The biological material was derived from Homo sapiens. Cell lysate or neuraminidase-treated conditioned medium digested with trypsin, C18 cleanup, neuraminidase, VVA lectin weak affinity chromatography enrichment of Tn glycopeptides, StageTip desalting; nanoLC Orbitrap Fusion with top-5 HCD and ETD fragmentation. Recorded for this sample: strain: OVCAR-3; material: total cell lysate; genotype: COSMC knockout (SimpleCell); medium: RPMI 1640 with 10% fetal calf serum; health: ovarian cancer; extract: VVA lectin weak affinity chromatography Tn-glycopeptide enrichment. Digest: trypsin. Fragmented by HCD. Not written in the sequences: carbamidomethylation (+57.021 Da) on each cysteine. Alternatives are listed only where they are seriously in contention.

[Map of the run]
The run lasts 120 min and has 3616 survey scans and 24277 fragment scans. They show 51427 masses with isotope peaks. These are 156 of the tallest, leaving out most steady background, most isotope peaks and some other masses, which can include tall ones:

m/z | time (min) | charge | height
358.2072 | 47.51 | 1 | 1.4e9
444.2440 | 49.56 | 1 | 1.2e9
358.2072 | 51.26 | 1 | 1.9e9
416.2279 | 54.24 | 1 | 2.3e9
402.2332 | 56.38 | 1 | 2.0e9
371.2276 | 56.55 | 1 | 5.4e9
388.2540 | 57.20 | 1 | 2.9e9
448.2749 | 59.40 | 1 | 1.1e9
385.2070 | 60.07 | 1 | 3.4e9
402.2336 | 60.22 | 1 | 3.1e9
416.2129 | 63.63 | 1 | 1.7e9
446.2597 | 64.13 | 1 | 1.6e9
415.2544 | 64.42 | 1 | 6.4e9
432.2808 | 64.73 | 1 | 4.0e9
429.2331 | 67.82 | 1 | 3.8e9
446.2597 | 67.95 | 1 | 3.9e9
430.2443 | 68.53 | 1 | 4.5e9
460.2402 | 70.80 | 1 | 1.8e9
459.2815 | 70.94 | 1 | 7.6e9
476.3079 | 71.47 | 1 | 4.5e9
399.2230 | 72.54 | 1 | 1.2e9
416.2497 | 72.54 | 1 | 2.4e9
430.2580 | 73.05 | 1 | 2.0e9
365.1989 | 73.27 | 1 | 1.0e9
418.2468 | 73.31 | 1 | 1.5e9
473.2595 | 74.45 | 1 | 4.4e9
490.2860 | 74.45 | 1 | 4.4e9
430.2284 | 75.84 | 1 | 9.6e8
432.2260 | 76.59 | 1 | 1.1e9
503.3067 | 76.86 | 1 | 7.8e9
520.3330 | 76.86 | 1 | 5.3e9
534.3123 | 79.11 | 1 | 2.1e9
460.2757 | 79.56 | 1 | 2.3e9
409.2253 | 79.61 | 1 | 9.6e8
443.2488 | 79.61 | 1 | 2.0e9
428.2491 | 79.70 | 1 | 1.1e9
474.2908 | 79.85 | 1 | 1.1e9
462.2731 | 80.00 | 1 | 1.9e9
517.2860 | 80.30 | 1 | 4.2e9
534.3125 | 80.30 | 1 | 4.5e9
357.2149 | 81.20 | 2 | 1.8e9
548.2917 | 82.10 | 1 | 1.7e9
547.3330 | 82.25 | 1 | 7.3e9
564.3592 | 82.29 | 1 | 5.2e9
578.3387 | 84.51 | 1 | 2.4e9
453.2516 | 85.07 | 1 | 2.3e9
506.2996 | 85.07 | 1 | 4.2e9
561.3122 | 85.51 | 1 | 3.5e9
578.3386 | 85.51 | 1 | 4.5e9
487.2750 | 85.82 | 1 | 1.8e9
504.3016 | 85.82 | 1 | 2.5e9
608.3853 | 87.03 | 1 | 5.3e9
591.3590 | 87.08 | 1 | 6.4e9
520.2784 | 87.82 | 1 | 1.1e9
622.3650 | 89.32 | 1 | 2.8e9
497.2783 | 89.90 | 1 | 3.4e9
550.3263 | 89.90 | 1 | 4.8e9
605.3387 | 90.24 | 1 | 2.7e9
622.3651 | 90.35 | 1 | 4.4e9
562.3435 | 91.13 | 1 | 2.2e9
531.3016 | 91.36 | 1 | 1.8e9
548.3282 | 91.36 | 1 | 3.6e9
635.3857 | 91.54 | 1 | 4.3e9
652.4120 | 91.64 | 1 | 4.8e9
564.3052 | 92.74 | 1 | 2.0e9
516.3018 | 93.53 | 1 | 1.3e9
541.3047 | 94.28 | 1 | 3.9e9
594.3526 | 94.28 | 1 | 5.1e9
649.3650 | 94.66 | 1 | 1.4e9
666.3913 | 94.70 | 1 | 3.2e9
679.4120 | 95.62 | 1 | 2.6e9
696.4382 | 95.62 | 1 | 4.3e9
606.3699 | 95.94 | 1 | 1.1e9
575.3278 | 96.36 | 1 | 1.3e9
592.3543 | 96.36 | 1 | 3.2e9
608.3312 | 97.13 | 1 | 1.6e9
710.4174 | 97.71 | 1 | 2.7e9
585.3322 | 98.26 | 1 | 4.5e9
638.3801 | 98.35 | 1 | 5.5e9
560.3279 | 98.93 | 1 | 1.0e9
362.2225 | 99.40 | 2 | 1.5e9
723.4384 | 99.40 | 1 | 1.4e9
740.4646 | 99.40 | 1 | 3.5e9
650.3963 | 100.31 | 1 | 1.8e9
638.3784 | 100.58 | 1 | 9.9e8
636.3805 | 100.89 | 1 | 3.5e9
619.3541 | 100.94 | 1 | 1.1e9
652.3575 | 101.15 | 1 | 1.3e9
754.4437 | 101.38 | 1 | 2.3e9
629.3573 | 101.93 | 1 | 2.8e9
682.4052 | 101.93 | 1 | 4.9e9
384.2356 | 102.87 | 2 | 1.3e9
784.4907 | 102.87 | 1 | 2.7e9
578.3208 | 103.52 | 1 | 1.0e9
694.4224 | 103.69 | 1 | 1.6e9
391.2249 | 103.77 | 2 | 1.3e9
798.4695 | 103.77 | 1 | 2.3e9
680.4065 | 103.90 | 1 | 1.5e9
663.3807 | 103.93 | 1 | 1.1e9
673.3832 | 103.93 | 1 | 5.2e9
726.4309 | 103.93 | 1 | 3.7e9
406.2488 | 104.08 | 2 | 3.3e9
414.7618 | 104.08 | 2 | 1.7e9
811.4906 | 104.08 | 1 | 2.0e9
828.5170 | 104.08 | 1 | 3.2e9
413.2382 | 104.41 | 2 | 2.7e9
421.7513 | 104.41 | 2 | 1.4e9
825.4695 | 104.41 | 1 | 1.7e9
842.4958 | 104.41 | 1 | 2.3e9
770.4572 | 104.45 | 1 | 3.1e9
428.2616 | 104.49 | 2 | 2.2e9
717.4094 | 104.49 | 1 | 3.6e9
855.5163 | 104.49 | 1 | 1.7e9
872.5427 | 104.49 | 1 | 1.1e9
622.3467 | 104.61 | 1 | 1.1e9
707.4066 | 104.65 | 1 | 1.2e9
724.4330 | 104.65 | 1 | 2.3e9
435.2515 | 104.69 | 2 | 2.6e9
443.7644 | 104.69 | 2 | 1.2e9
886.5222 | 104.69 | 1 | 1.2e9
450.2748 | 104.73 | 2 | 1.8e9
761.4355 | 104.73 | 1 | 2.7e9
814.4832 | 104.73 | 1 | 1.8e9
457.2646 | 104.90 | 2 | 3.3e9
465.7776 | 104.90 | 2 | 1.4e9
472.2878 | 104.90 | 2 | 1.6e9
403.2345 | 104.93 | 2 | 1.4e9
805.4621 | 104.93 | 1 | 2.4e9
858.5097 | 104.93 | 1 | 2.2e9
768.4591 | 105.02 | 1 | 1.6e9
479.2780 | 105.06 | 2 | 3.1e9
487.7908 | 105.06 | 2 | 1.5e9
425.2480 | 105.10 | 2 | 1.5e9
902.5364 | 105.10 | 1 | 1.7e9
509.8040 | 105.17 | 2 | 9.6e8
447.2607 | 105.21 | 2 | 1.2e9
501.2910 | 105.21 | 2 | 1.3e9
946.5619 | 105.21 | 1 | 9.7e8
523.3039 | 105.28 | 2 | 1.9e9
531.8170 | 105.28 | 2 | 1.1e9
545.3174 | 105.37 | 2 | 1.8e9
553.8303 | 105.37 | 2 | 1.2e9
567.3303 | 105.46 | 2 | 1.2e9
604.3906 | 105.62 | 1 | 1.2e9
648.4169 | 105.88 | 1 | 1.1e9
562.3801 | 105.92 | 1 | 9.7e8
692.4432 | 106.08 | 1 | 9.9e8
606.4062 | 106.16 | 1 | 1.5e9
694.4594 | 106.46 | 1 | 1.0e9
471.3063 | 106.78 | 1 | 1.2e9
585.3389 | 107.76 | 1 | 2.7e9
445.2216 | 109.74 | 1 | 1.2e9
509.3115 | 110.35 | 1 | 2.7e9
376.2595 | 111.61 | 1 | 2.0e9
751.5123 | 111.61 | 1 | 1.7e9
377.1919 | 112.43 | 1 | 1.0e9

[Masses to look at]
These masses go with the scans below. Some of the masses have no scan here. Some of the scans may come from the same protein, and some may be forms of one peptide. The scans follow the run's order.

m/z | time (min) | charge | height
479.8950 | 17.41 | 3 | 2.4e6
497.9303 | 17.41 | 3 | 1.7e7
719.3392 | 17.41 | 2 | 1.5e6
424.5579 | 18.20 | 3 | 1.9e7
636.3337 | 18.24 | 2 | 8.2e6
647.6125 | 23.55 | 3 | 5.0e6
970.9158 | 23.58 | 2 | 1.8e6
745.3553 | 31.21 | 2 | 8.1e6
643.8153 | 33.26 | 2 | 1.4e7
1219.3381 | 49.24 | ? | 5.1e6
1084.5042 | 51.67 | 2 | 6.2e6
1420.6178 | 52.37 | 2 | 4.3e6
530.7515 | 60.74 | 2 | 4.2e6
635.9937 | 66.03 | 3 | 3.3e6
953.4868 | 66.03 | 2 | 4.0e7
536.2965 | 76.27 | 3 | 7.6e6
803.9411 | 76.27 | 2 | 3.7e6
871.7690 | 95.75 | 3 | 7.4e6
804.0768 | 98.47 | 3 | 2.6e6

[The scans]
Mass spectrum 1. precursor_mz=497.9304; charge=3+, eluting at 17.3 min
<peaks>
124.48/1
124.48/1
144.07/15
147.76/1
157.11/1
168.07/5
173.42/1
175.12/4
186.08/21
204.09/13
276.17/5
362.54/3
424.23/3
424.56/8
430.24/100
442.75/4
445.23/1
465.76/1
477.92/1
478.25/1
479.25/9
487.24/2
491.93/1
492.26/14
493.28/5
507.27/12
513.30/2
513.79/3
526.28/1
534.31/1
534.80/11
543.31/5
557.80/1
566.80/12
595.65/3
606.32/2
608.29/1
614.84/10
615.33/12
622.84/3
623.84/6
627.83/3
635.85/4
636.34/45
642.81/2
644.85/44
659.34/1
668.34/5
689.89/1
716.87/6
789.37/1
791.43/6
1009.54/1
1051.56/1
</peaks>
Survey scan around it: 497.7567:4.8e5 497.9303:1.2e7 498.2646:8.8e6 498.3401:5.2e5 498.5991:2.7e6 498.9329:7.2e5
Assignments:
157.11: y1-H2O
175.12: y1
442.75: b6 2+
479.25: y2
491.93: parent-H2O 3+
492.26: parent-NH3 3+
507.27: b7 2+
608.29: y3
659.34: b8 2+
668.34: y8 2+
Peptide: RIS(hexnac)PARET(hexnac)R
Conf.: doubtful, 35%
Alternative assignments: nothing close

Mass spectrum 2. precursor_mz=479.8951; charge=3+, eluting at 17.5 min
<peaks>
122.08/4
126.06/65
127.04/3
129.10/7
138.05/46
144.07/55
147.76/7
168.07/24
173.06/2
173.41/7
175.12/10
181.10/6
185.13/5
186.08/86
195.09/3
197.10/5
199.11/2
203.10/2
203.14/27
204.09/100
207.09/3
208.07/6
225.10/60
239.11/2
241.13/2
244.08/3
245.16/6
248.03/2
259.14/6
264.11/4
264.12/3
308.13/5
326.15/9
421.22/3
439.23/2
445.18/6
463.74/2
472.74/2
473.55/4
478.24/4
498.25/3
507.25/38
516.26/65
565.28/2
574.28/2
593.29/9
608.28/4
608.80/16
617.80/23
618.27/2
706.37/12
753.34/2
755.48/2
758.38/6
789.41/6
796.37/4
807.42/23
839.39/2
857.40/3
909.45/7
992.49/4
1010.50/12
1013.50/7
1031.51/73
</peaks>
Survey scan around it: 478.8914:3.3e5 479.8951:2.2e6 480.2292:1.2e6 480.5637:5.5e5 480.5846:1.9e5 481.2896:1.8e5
Assignments:
138.05: HexNAc fragment
144.07: HexNAc fragment
168.07: HexNAc-2H2O
175.12: y1
186.08: HexNAc-H2O
197.10: a2
203.10: int TT
204.09: HexNAc
207.09: b2-H2O
225.10: b2
239.11: int HT
308.13: b3-H2O
326.15: b3
421.22: b4-H2O
439.23: b4
463.74: y8-H2O 2+
472.74: y8 2+
516.26: Y0 2+
593.29: y5
617.80: Y1 2+
706.37: y6
789.41: y7-H2O
807.42: y7
839.39: b8-H2O
857.40: b8
1031.51: Y0
Peptide: SHTLTTTDR, carrying O-linked sugar of composition HexNAc2 (+406.159 Da) at an undetermined site
Conf.: fairly confident, 90%
Alternative assignments: nothing close

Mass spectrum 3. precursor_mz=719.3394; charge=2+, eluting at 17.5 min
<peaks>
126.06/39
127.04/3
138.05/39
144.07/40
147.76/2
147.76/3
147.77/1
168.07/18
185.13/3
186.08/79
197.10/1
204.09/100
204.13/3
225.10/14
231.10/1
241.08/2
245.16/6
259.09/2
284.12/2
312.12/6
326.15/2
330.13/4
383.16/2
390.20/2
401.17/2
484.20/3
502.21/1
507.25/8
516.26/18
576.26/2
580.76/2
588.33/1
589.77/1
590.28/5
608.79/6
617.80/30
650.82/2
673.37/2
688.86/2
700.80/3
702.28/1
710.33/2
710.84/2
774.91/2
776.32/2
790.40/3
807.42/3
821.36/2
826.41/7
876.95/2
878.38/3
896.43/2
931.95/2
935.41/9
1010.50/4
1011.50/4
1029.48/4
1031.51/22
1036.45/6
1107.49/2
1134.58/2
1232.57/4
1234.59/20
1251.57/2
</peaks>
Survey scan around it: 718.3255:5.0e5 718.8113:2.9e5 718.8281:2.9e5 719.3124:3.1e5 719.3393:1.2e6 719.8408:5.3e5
Assignments: none
Peptide: no peptide assigned

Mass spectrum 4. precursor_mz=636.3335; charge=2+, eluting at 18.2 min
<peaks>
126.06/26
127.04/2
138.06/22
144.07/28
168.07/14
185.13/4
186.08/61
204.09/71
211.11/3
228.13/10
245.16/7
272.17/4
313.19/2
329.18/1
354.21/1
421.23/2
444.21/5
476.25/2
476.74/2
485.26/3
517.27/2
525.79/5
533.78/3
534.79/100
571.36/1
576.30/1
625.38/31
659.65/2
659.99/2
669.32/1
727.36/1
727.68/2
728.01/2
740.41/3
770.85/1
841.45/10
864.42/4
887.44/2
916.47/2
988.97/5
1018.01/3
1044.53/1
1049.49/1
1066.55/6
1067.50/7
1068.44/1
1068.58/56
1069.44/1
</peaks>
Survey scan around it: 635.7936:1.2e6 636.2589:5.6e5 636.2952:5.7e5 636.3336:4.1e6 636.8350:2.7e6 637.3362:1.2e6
Assignments:
138.06: HexNAc fragment
144.07: HexNAc fragment
168.07: HexNAc-2H2O
186.08: HexNAc-H2O
204.09: HexNAc
211.11: b2-NH3
228.13: b2
272.17: y2
313.19: y5 2+
329.18: b3
354.21: int PQK
421.23: y7 2+
444.21: b4
476.25: y8-H2O 2+
476.74: y8-NH3 2+
485.26: y8 2+
534.79: Y0 2+
625.38: y5
669.32: b6
740.41: y6
841.45: y7
1068.58: Y0
Peptide: VQT(O-HexNAc1)DPQKPR
Conf.: fairly confident, 90%
Alternative assignments: nothing close

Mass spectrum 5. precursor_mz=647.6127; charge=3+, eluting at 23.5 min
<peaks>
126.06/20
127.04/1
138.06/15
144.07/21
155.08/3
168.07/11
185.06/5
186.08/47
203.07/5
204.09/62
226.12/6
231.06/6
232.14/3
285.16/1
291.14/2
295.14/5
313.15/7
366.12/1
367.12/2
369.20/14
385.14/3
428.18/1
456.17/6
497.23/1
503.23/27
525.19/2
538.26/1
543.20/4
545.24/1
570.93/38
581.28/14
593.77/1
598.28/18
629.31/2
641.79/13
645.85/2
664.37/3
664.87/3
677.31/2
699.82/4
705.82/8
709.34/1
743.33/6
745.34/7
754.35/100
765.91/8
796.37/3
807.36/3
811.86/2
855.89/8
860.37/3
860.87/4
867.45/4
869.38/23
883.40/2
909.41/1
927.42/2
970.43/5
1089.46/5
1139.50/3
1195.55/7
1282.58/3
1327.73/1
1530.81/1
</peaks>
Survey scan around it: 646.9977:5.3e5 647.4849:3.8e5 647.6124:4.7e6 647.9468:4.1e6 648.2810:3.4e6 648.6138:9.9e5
Assignments:
138.06: HexNAc fragment
144.07: HexNAc fragment
155.08: int PG
168.07: HexNAc-2H2O
186.08: HexNAc-H2O
203.07: a2
204.09: HexNAc
226.12: int PQ
231.06: b2
232.14: y2
291.14: y5 2+
295.14: int SPQ-H2O
313.15: int SPQ
367.12: b4-H2O
369.20: y3
385.14: b4
428.18: a5
456.17: b5
503.23: y15 3+
525.19: b6-H2O
538.26: int PGASPQ
543.20: b6
581.28: y5
598.28: y11 2+
641.79: y12 2+
677.31: y13 2+
705.82: y14 2+
709.34: y6
745.34: y15-H2O 2+
754.35: y15 2+
796.37: y7
811.86: y16 2+
869.38: Y0 2+
883.40: y8
970.43: y9
1195.55: y11
1282.58: y12
Peptide: DDPGASPQSSSQPDHGR plus O-linked sugar of composition HexNAc1 (+203.079 Da), site not determined
Conf.: fairly confident, 90%
Alternative assignments: nothing close

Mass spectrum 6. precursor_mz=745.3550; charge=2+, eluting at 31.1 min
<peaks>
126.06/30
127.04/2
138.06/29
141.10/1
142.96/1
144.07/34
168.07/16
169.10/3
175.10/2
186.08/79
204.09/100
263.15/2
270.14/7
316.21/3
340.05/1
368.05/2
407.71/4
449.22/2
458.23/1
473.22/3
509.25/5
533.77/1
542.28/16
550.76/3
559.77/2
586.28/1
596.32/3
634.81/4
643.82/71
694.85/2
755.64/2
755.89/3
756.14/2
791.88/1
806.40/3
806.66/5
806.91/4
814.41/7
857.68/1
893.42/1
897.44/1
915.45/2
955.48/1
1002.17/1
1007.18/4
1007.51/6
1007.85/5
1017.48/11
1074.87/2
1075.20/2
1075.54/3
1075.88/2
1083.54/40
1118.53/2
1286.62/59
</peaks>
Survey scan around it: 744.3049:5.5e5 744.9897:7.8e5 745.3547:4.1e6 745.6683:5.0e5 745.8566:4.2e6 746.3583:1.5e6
Assignments: none
Peptide: unidentified

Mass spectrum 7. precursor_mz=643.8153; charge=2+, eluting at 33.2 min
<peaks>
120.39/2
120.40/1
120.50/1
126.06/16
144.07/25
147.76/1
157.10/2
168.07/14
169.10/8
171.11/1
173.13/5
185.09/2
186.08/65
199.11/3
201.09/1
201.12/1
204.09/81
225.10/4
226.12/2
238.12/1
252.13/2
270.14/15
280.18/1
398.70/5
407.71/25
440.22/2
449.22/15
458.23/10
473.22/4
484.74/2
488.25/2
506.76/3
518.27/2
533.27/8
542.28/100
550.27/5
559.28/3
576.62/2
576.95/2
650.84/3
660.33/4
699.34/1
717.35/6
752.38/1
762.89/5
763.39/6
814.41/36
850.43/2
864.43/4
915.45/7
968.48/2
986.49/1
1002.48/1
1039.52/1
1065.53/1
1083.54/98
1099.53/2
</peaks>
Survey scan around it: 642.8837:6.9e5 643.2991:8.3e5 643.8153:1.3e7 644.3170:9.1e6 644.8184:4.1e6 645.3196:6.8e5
Assignments: none
Peptide: none found

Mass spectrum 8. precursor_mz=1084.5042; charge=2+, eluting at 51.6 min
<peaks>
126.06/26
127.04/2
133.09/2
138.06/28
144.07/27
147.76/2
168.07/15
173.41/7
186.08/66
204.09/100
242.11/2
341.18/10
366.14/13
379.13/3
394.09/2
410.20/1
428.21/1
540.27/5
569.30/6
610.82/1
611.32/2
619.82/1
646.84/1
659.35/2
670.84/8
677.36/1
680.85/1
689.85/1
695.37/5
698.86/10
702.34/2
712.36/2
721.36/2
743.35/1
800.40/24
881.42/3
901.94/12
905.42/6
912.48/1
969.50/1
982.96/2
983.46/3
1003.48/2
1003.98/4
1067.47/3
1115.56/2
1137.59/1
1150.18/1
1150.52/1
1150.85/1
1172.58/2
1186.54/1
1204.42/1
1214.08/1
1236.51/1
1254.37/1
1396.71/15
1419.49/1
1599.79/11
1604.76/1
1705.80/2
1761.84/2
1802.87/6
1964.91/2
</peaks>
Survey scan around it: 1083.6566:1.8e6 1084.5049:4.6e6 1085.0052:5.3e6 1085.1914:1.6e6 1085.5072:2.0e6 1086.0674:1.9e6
Assignments: none
Peptide: no confident match

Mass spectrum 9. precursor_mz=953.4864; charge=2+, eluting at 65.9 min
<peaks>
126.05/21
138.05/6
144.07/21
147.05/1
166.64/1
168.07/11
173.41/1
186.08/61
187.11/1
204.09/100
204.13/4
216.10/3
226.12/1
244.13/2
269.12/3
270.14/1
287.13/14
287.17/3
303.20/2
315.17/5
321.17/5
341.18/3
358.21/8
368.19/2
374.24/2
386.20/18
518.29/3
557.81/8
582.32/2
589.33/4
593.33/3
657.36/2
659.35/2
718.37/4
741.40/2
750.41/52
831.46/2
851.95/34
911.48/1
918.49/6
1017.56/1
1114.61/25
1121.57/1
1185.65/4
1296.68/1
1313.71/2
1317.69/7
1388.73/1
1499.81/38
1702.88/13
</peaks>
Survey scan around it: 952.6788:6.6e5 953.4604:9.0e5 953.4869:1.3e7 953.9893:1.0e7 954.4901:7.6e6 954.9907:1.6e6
Assignments:
138.05: HexNAc fragment
144.07: HexNAc fragment
168.07: HexNAc-2H2O
186.08: HexNAc-H2O
187.11: b2
204.09: HexNAc
204.13: y2
216.10: int SGA
226.12: b3-H2O
244.13: b3
287.13: int SGAA
287.17: a4
303.20: y3
315.17: b4
358.21: a5
368.19: b5-H2O
374.24: y4
386.20: b5
518.29: y6
557.81: y12 2+
582.32: b7
589.33: y7
593.33: y13 2+
657.36: y15 2+
718.37: y8
750.41: Y0 2+
831.46: y9
851.95: Y1 2+
911.48: b10
918.49: y10
1017.56: y11
1114.61: y12
1185.65: y13
1296.68: b15
1313.71: y15
1499.81: Y0
1702.88: Y1
Peptide: VSGAAPVSIEAGSAVGK with O-linked sugar of composition HexNAc2 (+406.159 Da); the site is not settled
Conf.: fairly confident, 90%
Alternative assignments: nothing close

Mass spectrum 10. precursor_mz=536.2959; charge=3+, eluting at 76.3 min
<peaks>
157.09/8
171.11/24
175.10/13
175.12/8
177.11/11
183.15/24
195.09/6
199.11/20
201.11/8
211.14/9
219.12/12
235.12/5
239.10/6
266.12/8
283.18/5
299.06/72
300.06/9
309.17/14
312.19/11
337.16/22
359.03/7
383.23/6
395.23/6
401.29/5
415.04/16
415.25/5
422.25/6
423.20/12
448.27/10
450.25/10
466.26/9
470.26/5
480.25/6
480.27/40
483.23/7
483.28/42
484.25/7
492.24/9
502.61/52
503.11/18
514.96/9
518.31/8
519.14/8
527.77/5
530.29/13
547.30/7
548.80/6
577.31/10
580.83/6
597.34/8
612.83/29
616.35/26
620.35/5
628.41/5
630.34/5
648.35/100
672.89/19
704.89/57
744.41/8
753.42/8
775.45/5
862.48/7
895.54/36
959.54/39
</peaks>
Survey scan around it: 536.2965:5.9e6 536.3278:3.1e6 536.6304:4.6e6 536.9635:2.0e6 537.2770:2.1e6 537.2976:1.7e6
Assignments:
171.11: a2
175.12: y1
183.15: int PI-CO
195.09: int GH
199.11: b2
211.14: int PI
235.12: int HP
266.12: int AGH
312.19: b3
337.16: int AAGH
383.23: b4
401.29: y3
448.27: y8-CH4SO 2+
470.26: y13 3+
480.27: y8 2+
502.61: y14 3+
514.96: parent-CH4SO 3+
530.29: parent-H2O 3+
547.30: int PIAAGH
548.80: y9 2+
577.31: y10 2+
580.83: y11-CH4SO 2+
612.83: y11 2+
620.35: a7
628.41: y5
630.34: b7-H2O
648.35: b7
672.89: y13-CH4SO 2+
704.89: y13 2+
744.41: y14-H2O 2+
753.42: y14 2+
775.45: y6
862.48: y7
895.54: y8-CH4SO
959.54: y8
Peptide: TPIAAGHPSM(ox)NLLLR
Conf.: confident, 99%
Alternative assignments: nothing close

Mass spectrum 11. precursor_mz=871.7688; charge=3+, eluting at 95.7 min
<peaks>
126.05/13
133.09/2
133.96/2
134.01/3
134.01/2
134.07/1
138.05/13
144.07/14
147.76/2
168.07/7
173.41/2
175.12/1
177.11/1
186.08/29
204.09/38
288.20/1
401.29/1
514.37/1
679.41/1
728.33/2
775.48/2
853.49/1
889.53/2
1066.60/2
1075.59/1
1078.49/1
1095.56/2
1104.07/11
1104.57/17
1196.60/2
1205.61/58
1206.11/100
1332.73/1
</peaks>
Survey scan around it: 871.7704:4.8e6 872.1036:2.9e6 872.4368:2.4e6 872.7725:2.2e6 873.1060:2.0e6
Assignments:
138.05: HexNAc fragment
144.07: HexNAc fragment
168.07: HexNAc-2H2O
175.12: y1
186.08: HexNAc-H2O
204.09: HexNAc
288.20: y2
401.29: y3
514.37: y4
775.48: y7
889.53: y8
1075.59: y10
1104.07: Y1 2+
1104.57: Y1 2+ M+1
1332.73: y13
Peptide: TRPTTDVSAGENGGFLLLR with O-linked sugar of composition HexNAc3 (+609.238 Da); the site is not settled
Conf.: fairly confident, 90%
Alternative assignments: nothing close

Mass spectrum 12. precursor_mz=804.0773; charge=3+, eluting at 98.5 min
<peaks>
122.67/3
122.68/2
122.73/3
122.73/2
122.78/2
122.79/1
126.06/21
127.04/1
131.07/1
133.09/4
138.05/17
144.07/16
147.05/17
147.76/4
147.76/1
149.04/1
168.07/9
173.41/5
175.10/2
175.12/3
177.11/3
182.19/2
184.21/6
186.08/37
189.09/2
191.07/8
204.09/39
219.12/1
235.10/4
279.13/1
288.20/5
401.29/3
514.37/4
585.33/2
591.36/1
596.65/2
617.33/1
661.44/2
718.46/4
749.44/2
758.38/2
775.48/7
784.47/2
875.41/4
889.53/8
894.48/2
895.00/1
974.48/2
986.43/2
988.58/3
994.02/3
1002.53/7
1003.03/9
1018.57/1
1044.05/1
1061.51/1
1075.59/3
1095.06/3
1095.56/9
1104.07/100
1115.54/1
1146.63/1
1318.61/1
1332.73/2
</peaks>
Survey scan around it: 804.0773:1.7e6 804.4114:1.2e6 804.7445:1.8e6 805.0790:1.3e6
Assignments:
138.05: HexNAc fragment
144.07: HexNAc fragment
168.07: HexNAc-2H2O
175.12: y1
186.08: HexNAc-H2O
204.09: HexNAc
288.20: y2
401.29: y3
514.37: y4
617.33: y12 2+
661.44: y5
718.46: y6
775.48: y7
889.53: y8
1002.53: Y0 2+
1003.03: Y0 2+ M+1
1018.57: y9
1075.59: y10
1104.07: Y1 2+
1115.54: b11
1146.63: y11
1332.73: y13
Peptide: TRPTTDVSAGENGGFLLLR with O-linked sugar of composition HexNAc2 (+406.159 Da); the site is not settled
Conf.: fairly confident, 90%
Alternative assignments: nothing close

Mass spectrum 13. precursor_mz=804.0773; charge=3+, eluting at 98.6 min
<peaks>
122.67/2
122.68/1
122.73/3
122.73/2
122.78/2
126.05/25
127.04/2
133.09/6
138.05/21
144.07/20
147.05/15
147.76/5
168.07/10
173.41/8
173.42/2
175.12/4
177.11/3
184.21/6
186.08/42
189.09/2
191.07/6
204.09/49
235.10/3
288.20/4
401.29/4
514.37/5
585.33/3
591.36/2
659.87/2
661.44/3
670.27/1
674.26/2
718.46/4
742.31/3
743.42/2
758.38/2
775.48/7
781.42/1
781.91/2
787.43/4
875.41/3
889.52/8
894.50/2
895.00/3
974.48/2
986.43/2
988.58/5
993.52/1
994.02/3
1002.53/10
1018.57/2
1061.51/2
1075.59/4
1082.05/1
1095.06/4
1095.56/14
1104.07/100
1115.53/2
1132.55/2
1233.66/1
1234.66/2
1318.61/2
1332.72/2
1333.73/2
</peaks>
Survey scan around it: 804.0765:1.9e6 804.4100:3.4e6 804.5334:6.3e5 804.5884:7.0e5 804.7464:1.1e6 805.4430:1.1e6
Assignments:
138.05: HexNAc fragment
144.07: HexNAc fragment
168.07: HexNAc-2H2O
175.12: y1
186.08: HexNAc-H2O
204.09: HexNAc
288.20: y2
401.29: y3
514.37: y4
661.44: y5
718.46: y6
775.48: y7
889.52: y8
1002.53: Y0 2+
1018.57: y9
1075.59: y10
1104.07: Y1 2+
1115.53: b11
1233.66: y12
1234.66: y12 M+1
1332.72: y13
1333.73: y13 M+1
Peptide: TRPTTDVSAGENGGFLLLR with O-linked sugar of composition HexNAc2 (+406.159 Da) (unlocalised)
Conf.: fairly confident, 90%
Alternative assignments: nothing close

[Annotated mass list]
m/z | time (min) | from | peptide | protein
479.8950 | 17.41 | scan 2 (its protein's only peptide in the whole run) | SHTLTTTDR and O-linked sugar of composition HexNAc2 (+406.159 Da), position not fixed by the fragments | RTN4RL1 (rests on one peptide)
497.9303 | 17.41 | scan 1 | RIS(hexnac)PARET(hexnac)R (only a guess) | MUC20, if the peptide is right
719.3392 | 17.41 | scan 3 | unassigned | -
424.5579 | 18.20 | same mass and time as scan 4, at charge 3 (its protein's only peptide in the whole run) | VQT(O-HexNAc1)DPQKPR | NPNT (rests on one peptide)
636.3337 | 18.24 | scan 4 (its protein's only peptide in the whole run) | VQT(O-HexNAc1)DPQKPR | NPNT (rests on one peptide)
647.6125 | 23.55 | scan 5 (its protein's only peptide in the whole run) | DDPGASPQSSSQPDHGR + O-linked sugar of composition HexNAc1 (+203.079 Da) (site open) | BOC (rests on one peptide)
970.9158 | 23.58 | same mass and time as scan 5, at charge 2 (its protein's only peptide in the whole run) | DDPGASPQSSSQPDHGR plus O-linked sugar of composition HexNAc1 (+203.079 Da), site not determined | BOC (rests on one peptide)
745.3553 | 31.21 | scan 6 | unassigned | -
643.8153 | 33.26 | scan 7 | unassigned | -
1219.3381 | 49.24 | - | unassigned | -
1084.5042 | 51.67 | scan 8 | unassigned | -
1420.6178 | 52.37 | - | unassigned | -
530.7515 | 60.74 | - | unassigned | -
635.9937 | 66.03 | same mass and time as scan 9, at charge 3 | VSGAAPVSIEAGSAVGK and O-linked sugar of composition HexNAc2 (+406.159 Da), position not fixed by the fragments | MUC20
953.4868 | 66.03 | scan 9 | VSGAAPVSIEAGSAVGK plus O-linked sugar of composition HexNAc2 (+406.159 Da), site not determined | MUC20
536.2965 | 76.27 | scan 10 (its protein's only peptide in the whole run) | TPIAAGHPSM(ox)NLLLR | IDH3A (rests on one peptide)
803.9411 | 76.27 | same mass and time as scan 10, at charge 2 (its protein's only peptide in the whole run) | TPIAAGHPSM(ox)NLLLR | IDH3A (rests on one peptide)
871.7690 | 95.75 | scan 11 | TRPTTDVSAGENGGFLLLR and O-linked sugar of composition HexNAc3 (+609.238 Da), position not fixed by the fragments | MUC20
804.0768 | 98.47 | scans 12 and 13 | TRPTTDVSAGENGGFLLLR with O-linked sugar of composition HexNAc2 (+406.159 Da); the site is not settled | MUC20

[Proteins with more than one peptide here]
- Scans 9, 11, 12 and 13: 2 peptides of Mucin-20 (MUC20, Q8N307). These scans cover residues 546-562 and 648-666 of its 709 residues. Scan 1 may belong here too.